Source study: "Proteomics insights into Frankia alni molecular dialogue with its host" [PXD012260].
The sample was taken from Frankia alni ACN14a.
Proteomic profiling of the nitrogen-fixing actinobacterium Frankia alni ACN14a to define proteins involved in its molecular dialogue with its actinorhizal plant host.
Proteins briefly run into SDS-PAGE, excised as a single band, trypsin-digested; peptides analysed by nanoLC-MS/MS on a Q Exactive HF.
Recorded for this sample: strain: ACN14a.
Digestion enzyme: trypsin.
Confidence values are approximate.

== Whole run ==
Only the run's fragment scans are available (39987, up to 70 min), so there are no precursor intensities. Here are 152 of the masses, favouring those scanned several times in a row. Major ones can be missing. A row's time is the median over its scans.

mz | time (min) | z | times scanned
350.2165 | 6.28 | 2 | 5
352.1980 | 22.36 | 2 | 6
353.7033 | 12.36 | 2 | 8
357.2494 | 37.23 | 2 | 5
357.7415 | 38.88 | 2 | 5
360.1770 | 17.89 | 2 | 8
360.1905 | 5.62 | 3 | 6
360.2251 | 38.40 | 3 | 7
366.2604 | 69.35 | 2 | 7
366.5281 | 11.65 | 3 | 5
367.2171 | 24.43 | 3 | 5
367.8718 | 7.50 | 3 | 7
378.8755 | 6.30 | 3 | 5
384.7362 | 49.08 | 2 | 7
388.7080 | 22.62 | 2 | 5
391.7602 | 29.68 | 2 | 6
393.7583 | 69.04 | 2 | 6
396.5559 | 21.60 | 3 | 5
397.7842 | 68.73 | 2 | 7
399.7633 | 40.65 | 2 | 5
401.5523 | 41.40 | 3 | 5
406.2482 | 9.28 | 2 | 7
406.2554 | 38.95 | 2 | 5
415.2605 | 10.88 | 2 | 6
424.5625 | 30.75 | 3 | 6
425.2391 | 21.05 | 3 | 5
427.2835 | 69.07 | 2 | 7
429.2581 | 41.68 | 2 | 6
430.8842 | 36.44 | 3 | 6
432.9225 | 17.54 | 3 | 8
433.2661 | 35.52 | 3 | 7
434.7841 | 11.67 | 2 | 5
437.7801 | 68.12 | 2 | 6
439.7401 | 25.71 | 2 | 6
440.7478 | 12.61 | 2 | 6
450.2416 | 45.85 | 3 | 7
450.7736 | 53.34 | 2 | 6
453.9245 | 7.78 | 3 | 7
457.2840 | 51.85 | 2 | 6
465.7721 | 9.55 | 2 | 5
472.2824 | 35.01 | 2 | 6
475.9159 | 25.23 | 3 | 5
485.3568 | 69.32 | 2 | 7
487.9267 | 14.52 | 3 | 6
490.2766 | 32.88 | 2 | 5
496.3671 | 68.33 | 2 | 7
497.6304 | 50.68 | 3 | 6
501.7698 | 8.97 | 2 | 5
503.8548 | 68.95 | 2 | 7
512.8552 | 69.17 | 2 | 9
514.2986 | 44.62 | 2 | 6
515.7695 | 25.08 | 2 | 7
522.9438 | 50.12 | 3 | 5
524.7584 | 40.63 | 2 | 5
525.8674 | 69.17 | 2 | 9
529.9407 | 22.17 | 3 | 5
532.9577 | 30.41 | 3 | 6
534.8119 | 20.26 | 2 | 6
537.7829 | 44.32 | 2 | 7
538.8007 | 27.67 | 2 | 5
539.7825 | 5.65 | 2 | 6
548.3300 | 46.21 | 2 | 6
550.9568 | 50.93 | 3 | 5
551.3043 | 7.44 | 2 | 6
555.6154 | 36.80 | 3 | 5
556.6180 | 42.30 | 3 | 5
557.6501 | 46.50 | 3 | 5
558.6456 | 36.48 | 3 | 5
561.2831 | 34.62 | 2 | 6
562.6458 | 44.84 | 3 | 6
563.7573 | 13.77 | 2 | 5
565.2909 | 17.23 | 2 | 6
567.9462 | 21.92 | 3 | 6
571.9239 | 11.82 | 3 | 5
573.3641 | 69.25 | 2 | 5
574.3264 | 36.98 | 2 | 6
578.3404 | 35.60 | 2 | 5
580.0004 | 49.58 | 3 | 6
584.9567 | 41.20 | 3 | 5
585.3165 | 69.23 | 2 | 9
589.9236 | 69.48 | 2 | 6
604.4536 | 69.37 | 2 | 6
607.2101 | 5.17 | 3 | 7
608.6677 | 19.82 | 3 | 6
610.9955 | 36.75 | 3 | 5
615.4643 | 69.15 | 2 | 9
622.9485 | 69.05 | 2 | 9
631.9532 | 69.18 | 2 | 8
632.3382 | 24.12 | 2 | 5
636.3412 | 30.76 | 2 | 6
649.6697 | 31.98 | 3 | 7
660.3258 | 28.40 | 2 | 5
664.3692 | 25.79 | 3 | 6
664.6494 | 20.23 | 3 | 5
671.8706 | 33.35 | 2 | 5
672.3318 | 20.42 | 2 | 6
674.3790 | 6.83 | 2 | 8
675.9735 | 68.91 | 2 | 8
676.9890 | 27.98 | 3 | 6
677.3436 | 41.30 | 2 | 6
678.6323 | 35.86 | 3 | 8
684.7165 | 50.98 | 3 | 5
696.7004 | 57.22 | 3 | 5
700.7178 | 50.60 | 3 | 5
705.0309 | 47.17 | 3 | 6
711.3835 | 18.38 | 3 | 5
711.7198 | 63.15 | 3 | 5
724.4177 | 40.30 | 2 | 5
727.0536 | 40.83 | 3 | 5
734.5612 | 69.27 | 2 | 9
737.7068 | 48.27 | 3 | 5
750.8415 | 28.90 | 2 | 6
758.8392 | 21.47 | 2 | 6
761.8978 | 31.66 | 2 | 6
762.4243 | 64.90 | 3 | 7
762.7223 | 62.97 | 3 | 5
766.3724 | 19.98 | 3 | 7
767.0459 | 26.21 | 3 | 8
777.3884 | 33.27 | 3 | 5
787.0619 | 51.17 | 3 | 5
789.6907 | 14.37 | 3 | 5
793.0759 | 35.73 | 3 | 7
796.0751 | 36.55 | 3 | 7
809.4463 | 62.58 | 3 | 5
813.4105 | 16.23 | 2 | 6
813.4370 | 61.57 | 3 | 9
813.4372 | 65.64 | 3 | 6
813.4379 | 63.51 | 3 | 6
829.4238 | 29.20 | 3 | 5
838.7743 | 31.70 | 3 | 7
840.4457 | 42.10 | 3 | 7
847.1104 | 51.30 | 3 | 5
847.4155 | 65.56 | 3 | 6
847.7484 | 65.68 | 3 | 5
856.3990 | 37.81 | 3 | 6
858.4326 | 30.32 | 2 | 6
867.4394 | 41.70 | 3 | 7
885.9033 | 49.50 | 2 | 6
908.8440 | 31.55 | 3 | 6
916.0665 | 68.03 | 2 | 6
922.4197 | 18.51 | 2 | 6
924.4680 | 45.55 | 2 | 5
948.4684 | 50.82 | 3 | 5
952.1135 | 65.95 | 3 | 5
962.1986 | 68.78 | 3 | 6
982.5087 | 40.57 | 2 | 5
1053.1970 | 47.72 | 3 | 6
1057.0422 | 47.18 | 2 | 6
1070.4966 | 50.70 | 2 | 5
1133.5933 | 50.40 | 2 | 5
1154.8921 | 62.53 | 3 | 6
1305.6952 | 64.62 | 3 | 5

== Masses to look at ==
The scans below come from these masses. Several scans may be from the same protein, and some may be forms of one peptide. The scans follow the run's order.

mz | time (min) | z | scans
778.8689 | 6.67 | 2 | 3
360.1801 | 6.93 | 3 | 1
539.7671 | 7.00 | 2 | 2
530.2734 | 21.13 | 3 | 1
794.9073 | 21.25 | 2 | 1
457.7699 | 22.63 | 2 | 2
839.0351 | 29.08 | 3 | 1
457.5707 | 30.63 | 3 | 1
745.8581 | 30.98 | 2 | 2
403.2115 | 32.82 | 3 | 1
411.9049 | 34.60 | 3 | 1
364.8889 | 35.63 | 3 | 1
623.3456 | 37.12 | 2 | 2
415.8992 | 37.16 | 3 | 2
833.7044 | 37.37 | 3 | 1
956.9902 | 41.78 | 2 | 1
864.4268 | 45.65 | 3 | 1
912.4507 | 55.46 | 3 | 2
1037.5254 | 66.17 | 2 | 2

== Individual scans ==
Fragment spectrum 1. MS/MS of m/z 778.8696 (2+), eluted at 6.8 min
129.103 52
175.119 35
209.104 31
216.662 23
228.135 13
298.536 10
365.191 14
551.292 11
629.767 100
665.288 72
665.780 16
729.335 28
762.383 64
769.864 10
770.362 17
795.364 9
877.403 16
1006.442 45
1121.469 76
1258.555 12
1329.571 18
Interpreted peaks: no assignments
Potential peptides: no peptide assigned

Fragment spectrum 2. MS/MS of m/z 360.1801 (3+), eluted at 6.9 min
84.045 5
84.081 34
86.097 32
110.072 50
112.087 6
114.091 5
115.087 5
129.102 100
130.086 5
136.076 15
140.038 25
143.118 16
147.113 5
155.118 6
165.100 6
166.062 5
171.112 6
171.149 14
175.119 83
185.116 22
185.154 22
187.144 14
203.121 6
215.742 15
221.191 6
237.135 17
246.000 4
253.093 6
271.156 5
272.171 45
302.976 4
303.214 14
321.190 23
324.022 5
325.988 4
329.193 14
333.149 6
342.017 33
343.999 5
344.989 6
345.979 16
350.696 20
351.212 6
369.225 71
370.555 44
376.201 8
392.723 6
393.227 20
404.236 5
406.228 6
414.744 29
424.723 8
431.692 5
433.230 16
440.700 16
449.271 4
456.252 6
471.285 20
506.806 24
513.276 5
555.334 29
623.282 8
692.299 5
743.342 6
Interpreted peaks:
mz,ion
175.12,y1 +R
272.17,y2 +P
369.23,y3 +P
185.12,y3(2+)
456.25,y4 +S
513.28,y5 +G
743.34,y7 +DD
440.70,y8(2+) +H
623.28,b6
351.21,y3-H2O
431.69,y8-H2O(2+)
692.30,b7-H2O
171.15,a2
110.07,immonium H
112.09,immonium R-NH3
Potential peptides:
#1 VVHDDGSPPR (secure)
Protein: Uncharacterized protein (FRAAL4190, Q0RI40)

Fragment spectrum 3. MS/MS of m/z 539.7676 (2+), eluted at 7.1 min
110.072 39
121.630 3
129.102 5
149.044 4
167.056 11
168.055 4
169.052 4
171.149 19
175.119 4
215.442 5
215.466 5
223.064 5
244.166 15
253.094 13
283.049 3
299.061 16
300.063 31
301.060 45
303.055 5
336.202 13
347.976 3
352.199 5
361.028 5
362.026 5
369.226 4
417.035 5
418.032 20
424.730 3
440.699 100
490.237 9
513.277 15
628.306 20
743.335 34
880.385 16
Same neutral mass as scan 2, at another charge and at about the same time. Recurring here: that scan's y1, y3, y5, y7 and y8(2+).
Interpreted peaks:
mz,ion
175.12,y1 +R
369.23,y3 +PP
513.28,y5 +GS
628.31,y6 +D
743.34,y7 +D
880.39,y8 +H
440.70,y8(2+)
490.24,y9(2+) +V
336.20,b3 +VVH
352.20,y3-NH3
171.15,a2
253.09,internal HD
110.07,immonium H
Potential peptides:
#1 VVHDDGSPPR (secure)
Protein: Uncharacterized protein (FRAAL4190, Q0RI40)

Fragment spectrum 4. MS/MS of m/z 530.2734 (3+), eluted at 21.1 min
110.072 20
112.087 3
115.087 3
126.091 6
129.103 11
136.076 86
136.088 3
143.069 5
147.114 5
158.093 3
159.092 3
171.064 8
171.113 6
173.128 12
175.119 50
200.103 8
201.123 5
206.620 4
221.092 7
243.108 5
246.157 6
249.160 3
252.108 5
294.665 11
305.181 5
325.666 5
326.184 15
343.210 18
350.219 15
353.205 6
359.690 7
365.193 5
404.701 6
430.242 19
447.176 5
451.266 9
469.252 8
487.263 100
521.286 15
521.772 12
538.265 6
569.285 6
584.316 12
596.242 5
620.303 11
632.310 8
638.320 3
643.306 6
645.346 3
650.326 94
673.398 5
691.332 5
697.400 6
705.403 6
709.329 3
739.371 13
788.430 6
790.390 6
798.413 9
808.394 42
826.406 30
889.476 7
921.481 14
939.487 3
Interpreted peaks:
mz,ion
175.12,y1 +R
246.16,y2 +A
343.21,y3 +P
430.24,y4 +S
487.26,y5 +G
650.33,y6 +Y
325.67,y6(2+)
620.30,y13(2+)
350.22,b3 +VIH
451.27,b4 +T
739.37,b8
826.41,b9 +S
939.49,b10 +I
158.09,y1-NH3
326.18,y3-NH3
206.62,y4-H2O(2+)
469.25,y5-H2O
632.31,y6-H2O
808.39,b9-H2O
404.70,b9-H2O(2+)
921.48,b10-H2O
798.41,a9
173.13,internal SI-CO
201.12,internal SI
221.09,internal YG
110.07,immonium H
112.09,immonium R-NH3
136.08,immonium Y
Potential peptides:
#1 VIHTSSGGSIYGSPAR (secure)
Protein: UDP-glucose 4-epimerase (UDP-galactose 4-epimerase) (FRAAL6008, Q0RD41)

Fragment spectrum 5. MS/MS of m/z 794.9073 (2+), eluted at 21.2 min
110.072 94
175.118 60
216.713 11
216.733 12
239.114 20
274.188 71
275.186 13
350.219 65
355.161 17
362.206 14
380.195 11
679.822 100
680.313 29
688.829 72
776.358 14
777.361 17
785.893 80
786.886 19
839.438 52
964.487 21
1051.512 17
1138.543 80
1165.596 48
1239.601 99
Interpreted peaks:
mz,ion
175.12,y1 +R
964.49,y10
1051.51,y11 +S
1138.54,y12 +S
1239.60,y13 +T
688.83,y14(2+) +H
350.22,b3 +VIH
679.82,y14-H2O(2+)
680.31,y14-NH3(2+)
785.89,precursor-H2O(2+)
239.11,internal HT
110.07,immonium H
Potential peptides:
#1 VIHTSSGGSIYGSPAR (probable)
Protein: UDP-glucose 4-epimerase (UDP-galactose 4-epimerase) (FRAAL6008, Q0RD41)

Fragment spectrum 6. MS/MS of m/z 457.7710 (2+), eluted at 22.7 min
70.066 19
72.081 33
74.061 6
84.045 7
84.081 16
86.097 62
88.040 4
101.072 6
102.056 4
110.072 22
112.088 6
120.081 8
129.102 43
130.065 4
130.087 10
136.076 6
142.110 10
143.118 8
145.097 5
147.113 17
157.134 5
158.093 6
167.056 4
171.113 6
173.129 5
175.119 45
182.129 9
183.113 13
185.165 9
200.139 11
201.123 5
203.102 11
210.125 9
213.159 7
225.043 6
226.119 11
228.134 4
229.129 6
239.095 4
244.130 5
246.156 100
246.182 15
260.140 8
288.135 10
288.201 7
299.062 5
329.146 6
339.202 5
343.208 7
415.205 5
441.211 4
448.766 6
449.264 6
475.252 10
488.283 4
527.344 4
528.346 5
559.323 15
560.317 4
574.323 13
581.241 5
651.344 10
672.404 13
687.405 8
Interpreted peaks:
mz,ion
147.11,y1 +K
246.18,y2 +V
475.25,y4 +ND
574.32,y5 +V
687.41,y6 +I
228.13,b2 +QV
129.10,y1-H2O
130.09,y1-NH3
210.13,b2-H2O
651.34,b6-H2O
101.07,a1
200.14,a2
448.77,precursor-H2O(2+)
329.15,internal VND
72.08,immonium V
84.05,immonium Q-NH3
84.08,immonium K-NH3
86.10,immonium L/I
88.04,immonium D
449.26,precursor-H2O(2+) 13C
Potential peptides:
#1 QVIVNDVK (secure)
Protein: Nucleotide pyrophosphatase (FRAAL6035, Q0RD15)

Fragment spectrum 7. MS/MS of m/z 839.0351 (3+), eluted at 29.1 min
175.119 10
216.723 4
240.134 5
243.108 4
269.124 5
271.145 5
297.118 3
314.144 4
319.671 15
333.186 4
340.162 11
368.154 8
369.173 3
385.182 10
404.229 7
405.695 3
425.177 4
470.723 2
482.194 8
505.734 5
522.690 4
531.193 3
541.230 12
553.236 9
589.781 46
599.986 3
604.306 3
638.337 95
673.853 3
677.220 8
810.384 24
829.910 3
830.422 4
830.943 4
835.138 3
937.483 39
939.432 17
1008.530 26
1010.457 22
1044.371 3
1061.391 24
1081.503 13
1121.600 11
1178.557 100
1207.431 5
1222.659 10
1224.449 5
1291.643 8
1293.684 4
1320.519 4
Interpreted peaks:
mz,ion
175.12,y1 +R
333.19,y3 +SA
404.23,y4 +A
271.15,y5(2+) +H
638.34,y6 +P
319.67,y6(2+)
810.38,y8 +GD
405.70,y8(2+)
939.43,y9 +E
1010.46,y10 +A
505.73,y10(2+)
1081.50,y11 +A
1178.56,y12 +P
589.78,y12(2+)
1291.64,y13 +L
314.14,b4
385.18,b5 +A
1061.39,b13
1224.45,b14 +Y
297.12,b4-NH3
368.15,b5-NH3
425.18,b6-NH3
482.19,b7-NH3
553.24,b8-NH3
1044.37,b13-NH3
1207.43,b14-NH3
1320.52,b15-NH3
240.13,internal PAA
243.11,internal AGN
Potential peptides:
#1 AAGNAGGAGDM[Oxidation]GDYLPAAEGDPHASAR (secure)
Protein: Nucleotide pyrophosphatase (FRAAL6035, Q0RD15)
Looks chimeric with: VSGAAATLAPHVAAASER/2 at m/z 839.95, with y6 604.31, y9 937.48, y11 1121.60, y12 1222.66, y13 1293.68

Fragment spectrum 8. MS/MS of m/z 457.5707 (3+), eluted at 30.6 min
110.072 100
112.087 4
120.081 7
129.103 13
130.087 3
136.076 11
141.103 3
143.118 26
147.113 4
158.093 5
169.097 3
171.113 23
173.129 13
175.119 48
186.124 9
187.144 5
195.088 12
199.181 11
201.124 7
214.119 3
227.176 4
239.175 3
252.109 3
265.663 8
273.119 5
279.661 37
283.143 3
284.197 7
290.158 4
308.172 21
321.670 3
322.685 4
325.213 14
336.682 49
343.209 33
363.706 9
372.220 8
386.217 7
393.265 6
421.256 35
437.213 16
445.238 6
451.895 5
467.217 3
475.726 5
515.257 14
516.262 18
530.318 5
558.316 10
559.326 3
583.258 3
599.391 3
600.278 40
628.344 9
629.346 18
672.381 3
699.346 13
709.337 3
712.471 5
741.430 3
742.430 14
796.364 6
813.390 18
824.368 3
Interpreted peaks:
mz,ion
175.12,y1 +R
437.21,y3 +FD
600.28,y4 +Y
699.35,y5 +V
813.39,y6 +N
475.73,y7(2+) +H
195.09,b2 +HG
308.17,b3 +I
421.26,b4 +L
558.32,b5 +H
279.66,b5(2+)
336.68,b6(2+) +N
386.22,b7(2+) +V
158.09,y1-NH3
273.12,y2-NH3
796.36,y6-NH3
467.22,y7-NH3(2+)
393.27,a4
530.32,a5
451.90,precursor-NH3(3+)
143.12,internal GI-CO
171.11,internal GI
186.12,internal NV-CO
199.18,internal IL-CO
214.12,internal NV
227.18,internal IL
252.11,internal HN
284.20,internal GIL
110.07,immonium H
112.09,immonium R-NH3
120.08,immonium F
136.08,immonium Y
Potential peptides:
#1 HGILHNVYFDR (secure)
Protein: Nucleotide pyrophosphatase (FRAAL6035, Q0RD15)

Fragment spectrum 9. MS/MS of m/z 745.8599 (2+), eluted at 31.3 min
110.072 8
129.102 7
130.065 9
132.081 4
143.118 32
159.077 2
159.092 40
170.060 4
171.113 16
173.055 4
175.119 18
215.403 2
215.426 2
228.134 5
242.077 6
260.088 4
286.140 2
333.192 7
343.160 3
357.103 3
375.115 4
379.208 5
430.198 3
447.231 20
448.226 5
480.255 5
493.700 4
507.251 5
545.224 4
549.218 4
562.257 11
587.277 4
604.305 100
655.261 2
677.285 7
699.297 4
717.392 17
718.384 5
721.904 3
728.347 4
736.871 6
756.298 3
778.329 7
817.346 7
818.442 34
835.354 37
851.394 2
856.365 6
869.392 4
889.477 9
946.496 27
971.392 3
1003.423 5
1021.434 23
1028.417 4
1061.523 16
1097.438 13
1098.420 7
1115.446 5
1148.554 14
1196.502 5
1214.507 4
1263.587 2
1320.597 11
Interpreted peaks:
mz,ion
175.12,y1 +R
507.25,y5
604.31,y6 +P
717.39,y7 +L
818.44,y8 +T
889.48,y9 +A
946.50,y10 +G
1061.52,y11 +D
1148.55,y12 +S
1263.59,y13 +D
1320.60,y14 +G
171.11,b2 +GI
228.13,b3 +G
343.16,b4 +D
430.20,b5 +S
545.22,b6 +D
587.28,y6-NH3
655.26,b8-H2O
869.39,b10-H2O
143.12,a2
173.06,internal GD
242.08,internal GDS-H2O
260.09,internal GDS
286.14,internal IGD
375.12,internal GDSD
Potential peptides:
#1 GIGDSDGATLPGSSTR (secure)
Protein: Uncharacterized protein (FRAAL4190, Q0RI40)

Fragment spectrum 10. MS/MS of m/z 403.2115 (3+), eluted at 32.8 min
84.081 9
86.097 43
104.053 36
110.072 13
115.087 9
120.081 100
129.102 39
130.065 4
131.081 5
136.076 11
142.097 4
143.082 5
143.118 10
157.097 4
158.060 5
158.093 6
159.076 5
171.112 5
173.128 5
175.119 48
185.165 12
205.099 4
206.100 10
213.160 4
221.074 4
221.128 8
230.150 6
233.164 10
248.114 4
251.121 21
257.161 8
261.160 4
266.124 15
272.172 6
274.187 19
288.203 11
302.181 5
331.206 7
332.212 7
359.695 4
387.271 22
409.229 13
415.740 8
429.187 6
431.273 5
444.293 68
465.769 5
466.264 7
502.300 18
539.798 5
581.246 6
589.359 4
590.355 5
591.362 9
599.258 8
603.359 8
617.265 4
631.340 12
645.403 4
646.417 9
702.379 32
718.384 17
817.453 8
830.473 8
Interpreted peaks:
mz,ion
175.12,y1 +R
274.19,y2 +V
387.27,y3 +L
444.29,y4 +G
591.36,y5 +F
266.12,b3 +GAH
429.19,b4 +Y
617.27,b6 +ST
158.09,y1-NH3
257.16,y2-NH3
248.11,b3-H2O
599.26,b6-H2O
143.12,internal GL-CO
171.11,internal GL
185.17,internal LV-CO
205.10,internal FG
213.16,internal LV
86.10,immonium L/I
110.07,immonium H
120.08,immonium F
136.08,immonium Y
Potential peptides:
#1 GAHYSTFGLVR (secure)
Protein: Nucleotide pyrophosphatase (FRAAL6035, Q0RD15)
Looks chimeric with: MFTKAEDVLR/3 at m/z 403.88, with y2 288.20, y4 502.30, y5 631.34, y6 702.38, y7 830.47

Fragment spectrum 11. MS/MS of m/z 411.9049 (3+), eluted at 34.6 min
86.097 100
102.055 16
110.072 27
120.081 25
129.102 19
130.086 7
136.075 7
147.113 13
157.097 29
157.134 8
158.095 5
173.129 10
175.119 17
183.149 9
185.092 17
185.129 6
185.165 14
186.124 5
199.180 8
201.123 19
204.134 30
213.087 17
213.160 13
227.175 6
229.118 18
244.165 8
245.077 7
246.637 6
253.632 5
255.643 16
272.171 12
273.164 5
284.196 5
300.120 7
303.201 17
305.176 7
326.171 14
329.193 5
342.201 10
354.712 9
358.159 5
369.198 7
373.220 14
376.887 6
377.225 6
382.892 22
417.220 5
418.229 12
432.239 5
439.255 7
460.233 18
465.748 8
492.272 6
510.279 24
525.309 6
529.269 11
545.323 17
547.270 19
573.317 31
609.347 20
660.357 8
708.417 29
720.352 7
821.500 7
Interpreted peaks:
mz,ion
175.12,y1 +R
272.17,y2 +P
373.22,y3 +T
510.28,y4 +H
255.64,y4(2+)
609.35,y5 +V
305.18,y5(2+)
708.42,y6 +V
354.71,y6(2+)
821.50,y7 +I
525.31,y9(2+) +DL
382.89,y10(3+) +P
185.09,b2 +SP
300.12,b3 +D
158.10,y1-NH3
492.27,y4-H2O
246.64,y4-H2O(2+)
157.10,a2
185.17,internal IV-CO
199.18,internal LI-CO
201.12,internal DL-CO
213.09,internal PD
213.16,internal IV
227.18,internal LI
229.12,internal DL
326.17,internal PDL
342.20,internal DLI
439.26,internal PDLI
86.10,immonium L/I
110.07,immonium H
Potential peptides:
#1 SPDLIVVHTPR (secure)
Protein: Nucleotide pyrophosphatase (FRAAL6035, Q0RD15)
Looks chimeric with: MRATLLEDVGK/3 at m/z 411.56, with y1 147.11, y2 204.13, y3 303.20, y4 418.23, b4 460.23, y5 547.27, b5 573.32, y6 660.36

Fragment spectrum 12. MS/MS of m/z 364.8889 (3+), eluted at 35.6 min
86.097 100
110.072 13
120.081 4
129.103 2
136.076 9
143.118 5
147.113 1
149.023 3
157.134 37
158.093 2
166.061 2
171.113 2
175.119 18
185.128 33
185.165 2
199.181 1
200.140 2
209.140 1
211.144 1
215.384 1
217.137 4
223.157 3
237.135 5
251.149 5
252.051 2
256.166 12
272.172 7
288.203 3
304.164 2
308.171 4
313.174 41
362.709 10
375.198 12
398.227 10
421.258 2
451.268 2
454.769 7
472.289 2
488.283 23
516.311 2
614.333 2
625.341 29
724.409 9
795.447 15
Interpreted peaks:
mz,ion
175.12,y1 +R
304.16,y2 +E
375.20,y3 +A
488.28,y4 +L
625.34,y5 +H
313.17,y5(2+)
724.41,y6 +V
362.71,y6(2+)
795.45,y7 +A
398.23,y7(2+)
454.77,y8(2+) +L
185.13,b2 +IA
158.09,y1-NH3
157.13,a2
143.12,internal AV-CO
171.11,internal AV
209.14,internal VH-CO
223.16,internal HL-CO
237.14,internal VH
251.15,internal HL
256.17,internal ALA
308.17,internal AVH
421.26,internal LAVH
86.10,immonium L/I
110.07,immonium H
Potential peptides:
#1 IALAVHLAER (secure)
Protein: UDP-glucose 4-epimerase (UDP-galactose 4-epimerase) (FRAAL6008, Q0RD41)

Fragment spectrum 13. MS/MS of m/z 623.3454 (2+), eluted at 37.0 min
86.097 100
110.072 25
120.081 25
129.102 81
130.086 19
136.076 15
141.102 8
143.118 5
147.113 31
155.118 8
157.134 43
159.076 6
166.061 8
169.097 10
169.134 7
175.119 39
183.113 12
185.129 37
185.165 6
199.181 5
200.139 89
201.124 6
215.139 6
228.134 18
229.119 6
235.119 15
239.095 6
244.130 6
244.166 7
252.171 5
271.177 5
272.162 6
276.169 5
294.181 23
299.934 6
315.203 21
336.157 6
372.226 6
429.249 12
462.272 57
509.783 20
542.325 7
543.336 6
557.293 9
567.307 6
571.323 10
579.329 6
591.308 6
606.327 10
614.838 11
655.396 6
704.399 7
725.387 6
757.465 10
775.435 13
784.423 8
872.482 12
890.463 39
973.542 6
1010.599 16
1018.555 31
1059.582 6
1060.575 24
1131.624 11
Interpreted peaks:
mz,ion
175.12,y1 +R
462.27,y4 +TSV
591.31,y5 +E
1018.56,y10
509.78,y10(2+)
228.13,b2 +LN
784.42,b8
200.14,a2
614.84,precursor-NH3(2+)
272.16,internal IGT
86.10,immonium L/I
Potential peptides:
#1 LNIGTGVETSVR (probable)
Protein: UDP-glucose 4-epimerase (UDP-galactose 4-epimerase) (FRAAL6008, Q0RD41)

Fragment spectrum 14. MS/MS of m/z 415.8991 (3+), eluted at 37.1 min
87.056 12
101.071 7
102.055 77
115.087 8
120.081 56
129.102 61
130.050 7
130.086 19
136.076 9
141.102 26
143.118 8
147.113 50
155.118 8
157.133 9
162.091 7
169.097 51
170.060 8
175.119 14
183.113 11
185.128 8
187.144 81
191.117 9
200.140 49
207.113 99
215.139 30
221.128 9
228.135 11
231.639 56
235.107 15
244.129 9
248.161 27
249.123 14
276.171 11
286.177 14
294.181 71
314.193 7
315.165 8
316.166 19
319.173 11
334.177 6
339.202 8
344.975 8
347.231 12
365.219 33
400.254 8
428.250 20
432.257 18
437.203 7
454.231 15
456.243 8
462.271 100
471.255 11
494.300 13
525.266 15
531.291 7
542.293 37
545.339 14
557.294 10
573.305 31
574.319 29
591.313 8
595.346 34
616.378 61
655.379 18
The same neutral mass as scan 13, at another charge and at about the same time. The peaks in common include that scan's b2, y1, y4 and y5.
Interpreted peaks:
mz,ion
175.12,y1 +R
462.27,y4 +TSV
231.64,y4(2+)
591.31,y5 +E
228.14,b2 +LN
655.38,b7
573.31,y5-H2O
200.14,a2
87.06,immonium N
102.06,immonium E
Potential peptides:
#1 LNIGTGVETSVR (probable)
Protein: UDP-glucose 4-epimerase (UDP-galactose 4-epimerase) (FRAAL6008, Q0RD41)

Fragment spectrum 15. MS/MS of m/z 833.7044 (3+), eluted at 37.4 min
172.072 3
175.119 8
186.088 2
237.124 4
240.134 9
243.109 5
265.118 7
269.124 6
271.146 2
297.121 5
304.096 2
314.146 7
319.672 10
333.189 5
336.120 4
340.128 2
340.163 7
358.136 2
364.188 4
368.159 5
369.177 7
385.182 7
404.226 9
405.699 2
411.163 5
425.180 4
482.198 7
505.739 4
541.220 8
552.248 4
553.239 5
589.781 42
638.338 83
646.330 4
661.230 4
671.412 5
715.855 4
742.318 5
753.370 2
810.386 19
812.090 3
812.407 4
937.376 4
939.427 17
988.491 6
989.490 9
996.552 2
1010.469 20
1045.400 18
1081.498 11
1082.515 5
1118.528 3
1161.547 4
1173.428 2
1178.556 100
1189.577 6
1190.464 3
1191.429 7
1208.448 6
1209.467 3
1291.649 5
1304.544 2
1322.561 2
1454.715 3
Relative to scan 7, this peptide measures about 15.99 Da lighter. Shared peaks include scan 7's y8(2+), y9, y10, y10(2+), y11, y12, y12(2+) and y13. Shifted by that mass: scan 7's b13 to 1045.40, b14 to 1208.45.
Interpreted peaks:
mz,ion
175.12,y1 +R
333.19,y3 +SA
404.23,y4 +A
271.15,y5(2+) +H
638.34,y6 +P
319.67,y6(2+)
753.37,y7 +D
810.39,y8 +G
405.70,y8(2+)
939.43,y9 +E
1010.47,y10 +A
505.74,y10(2+)
1081.50,y11 +A
1178.56,y12 +P
589.78,y12(2+)
1291.65,y13 +L
646.33,y13(2+)
1454.72,y14 +Y
314.15,b4
385.18,b5 +A
742.32,b10
1045.40,b13 +MGD
1208.45,b14 +Y
1161.55,y12-NH3
297.12,b4-NH3
368.16,b5-NH3
425.18,b6-NH3
482.20,b7-NH3
552.25,b8-H2O
553.24,b8-NH3
1190.46,b14-H2O
1191.43,b14-NH3
1304.54,b15-NH3
172.07,internal GN
186.09,internal NA
240.13,internal PAA
243.11,internal AGN
304.10,internal GDM
336.12,internal GDY
369.18,internal PAAE
Potential peptides:
#1 AAGNAGGAGDMGDYLPAAEGDPHASAR (secure)
Protein: Nucleotide pyrophosphatase (FRAAL6035, Q0RD15)

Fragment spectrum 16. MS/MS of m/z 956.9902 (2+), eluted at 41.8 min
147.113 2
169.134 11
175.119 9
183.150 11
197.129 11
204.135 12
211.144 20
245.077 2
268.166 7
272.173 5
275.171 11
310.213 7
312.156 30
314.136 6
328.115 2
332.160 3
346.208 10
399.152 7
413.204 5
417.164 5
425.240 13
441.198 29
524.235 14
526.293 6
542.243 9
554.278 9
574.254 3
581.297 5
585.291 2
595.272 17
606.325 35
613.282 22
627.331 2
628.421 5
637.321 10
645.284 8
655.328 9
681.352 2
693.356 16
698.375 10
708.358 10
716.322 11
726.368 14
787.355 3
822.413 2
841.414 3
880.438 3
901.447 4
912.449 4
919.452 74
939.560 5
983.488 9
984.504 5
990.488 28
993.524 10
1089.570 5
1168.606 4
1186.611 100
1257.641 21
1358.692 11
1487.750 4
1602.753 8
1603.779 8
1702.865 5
Interpreted peaks:
mz,ion
147.11,y1 +K
204.14,y2 +G
275.17,y3 +A
346.21,y4 +A
606.33,y6 +PY
693.36,y7 +S
919.45,y9 +PE
990.49,y10 +A
1186.61,y12 +PV
1257.64,y13 +A
1358.69,y14 +T
1487.75,y15 +E
1602.75,y16 +D
211.14,b2 +LP
310.21,b3 +V
425.24,b4 +D
554.28,b5 +E
655.33,b6 +T
726.37,b7 +A
993.52,b10 +PVA
901.45,y9-H2O
1168.61,y12-H2O
585.29,y12-NH3(2+)
637.32,b6-H2O
708.36,b7-H2O
183.15,a2
627.33,a6
698.38,a7
169.13,internal PV-CO
197.13,internal PV
245.08,internal DE
268.17,internal APV
312.16,internal PVD
314.14,internal PES
332.16,internal PYA
417.16,internal DETA
441.20,internal PVDE
542.24,internal PVDET
574.25,internal PESPY
581.30,internal PVAPES
613.28,internal PVDETA
645.28,internal PESPYA
Potential peptides:
#1 LPVDETAPVAPESPYAAGK as its M+1 isotope (secure)
Protein: UDP-glucose 4-epimerase (UDP-galactose 4-epimerase) (FRAAL6008, Q0RD41)

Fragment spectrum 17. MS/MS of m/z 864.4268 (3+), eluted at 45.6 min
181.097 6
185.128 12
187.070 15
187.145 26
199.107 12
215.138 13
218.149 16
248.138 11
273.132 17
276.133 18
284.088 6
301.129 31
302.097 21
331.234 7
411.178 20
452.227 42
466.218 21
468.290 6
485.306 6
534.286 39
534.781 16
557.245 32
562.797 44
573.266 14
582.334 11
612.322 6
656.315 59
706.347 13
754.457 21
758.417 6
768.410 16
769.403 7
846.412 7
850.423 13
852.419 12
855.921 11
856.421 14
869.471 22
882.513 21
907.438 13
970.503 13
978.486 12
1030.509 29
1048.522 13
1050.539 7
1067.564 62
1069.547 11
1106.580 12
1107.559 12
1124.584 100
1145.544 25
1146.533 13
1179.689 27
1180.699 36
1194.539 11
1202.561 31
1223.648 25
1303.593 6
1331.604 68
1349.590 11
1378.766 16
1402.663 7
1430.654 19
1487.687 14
Interpreted peaks: no assignments
Potential peptides: none found

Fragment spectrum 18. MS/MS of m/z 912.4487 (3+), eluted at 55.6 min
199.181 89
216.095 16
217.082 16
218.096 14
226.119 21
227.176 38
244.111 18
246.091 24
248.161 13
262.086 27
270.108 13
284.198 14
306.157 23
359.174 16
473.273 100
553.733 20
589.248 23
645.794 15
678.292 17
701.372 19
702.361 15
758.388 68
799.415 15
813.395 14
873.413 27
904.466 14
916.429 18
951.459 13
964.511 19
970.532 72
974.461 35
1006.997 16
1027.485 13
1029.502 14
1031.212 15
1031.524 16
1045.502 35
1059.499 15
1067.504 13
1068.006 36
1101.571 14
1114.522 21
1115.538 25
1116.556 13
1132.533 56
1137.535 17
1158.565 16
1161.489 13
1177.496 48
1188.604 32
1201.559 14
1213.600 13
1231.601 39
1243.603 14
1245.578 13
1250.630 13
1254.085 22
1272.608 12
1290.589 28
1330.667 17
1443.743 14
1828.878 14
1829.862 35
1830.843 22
Interpreted peaks: no assignments
Potential peptides: unassigned
Several fragments fit a peptide of similar m/z: NMITGAAQM[Oxidation]DGAILVVSATDGPMPQTK/3 at m/z 911.78, with b2 246.09, y2 248.16, b3 359.17, y4 473.27, y7 758.39, y8 873.41, y9 974.46, y10 1045.50, y11 1132.53, b12 1177.50, y12 1231.60, b13 1290.59, y13 1330.67, y14 1443.74

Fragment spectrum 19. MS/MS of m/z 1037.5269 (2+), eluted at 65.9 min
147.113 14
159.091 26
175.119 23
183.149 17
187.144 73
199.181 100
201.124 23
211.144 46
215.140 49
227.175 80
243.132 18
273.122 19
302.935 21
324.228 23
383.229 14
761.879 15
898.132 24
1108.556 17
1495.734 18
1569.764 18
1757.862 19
Interpreted peaks: no assignments
Potential peptides: no reliable match

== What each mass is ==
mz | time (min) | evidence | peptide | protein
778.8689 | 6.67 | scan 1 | unknown | -
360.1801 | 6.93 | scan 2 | VVHDDGSPPR | Uncharacterized protein (Q0RI40)
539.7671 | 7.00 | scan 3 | VVHDDGSPPR | Uncharacterized protein (Q0RI40)
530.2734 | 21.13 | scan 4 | VIHTSSGGSIYGSPAR | UDP-glucose 4-epimerase (UDP-galactose 4-epimerase) (Q0RD41)
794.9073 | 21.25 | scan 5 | VIHTSSGGSIYGSPAR | UDP-glucose 4-epimerase (UDP-galactose 4-epimerase) (Q0RD41)
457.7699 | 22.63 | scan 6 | QVIVNDVK | Nucleotide pyrophosphatase (Q0RD15)
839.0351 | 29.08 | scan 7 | AAGNAGGAGDM[Oxidation]GDYLPAAEGDPHASAR | Nucleotide pyrophosphatase (Q0RD15)
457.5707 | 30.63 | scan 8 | HGILHNVYFDR | Nucleotide pyrophosphatase (Q0RD15)
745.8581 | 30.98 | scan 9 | GIGDSDGATLPGSSTR | Uncharacterized protein (Q0RI40)
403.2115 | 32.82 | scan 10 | GAHYSTFGLVR | Nucleotide pyrophosphatase (Q0RD15)
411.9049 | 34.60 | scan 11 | SPDLIVVHTPR | Nucleotide pyrophosphatase (Q0RD15)
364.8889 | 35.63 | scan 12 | IALAVHLAER | UDP-glucose 4-epimerase (UDP-galactose 4-epimerase) (Q0RD41)
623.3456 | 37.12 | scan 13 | LNIGTGVETSVR | UDP-glucose 4-epimerase (UDP-galactose 4-epimerase) (Q0RD41)
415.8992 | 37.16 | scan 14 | LNIGTGVETSVR | UDP-glucose 4-epimerase (UDP-galactose 4-epimerase) (Q0RD41)
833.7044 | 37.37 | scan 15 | AAGNAGGAGDMGDYLPAAEGDPHASAR | Nucleotide pyrophosphatase (Q0RD15)
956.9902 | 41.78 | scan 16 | LPVDETAPVAPESPYAAGK as its M+1 isotope | UDP-glucose 4-epimerase (UDP-galactose 4-epimerase) (Q0RD41)
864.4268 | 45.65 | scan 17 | unknown | -
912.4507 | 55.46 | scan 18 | unknown | -
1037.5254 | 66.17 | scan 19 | unknown | -

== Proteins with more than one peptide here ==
- Scans 2, 3 and 9: 2 peptides of Uncharacterized protein (FRAAL4190, Q0RI40). These scans cover residues 92-107 and 127-136 of its 148 residues.
- Scans 4, 5, 12, 13, 14 and 16: 4 peptides of UDP-glucose 4-epimerase (UDP-galactose 4-epimerase) (FRAAL6008, Q0RD41). These scans cover residues 116-150, 239-250 and 279-288 of its 317 residues.
- Scans 6, 7, 8, 10, 11 and 15: 5 peptides of Nucleotide pyrophosphatase (FRAAL6035, Q0RD15). These scans cover residues 147-157, 298-308, 313-320 and 359-396 of its 542 residues.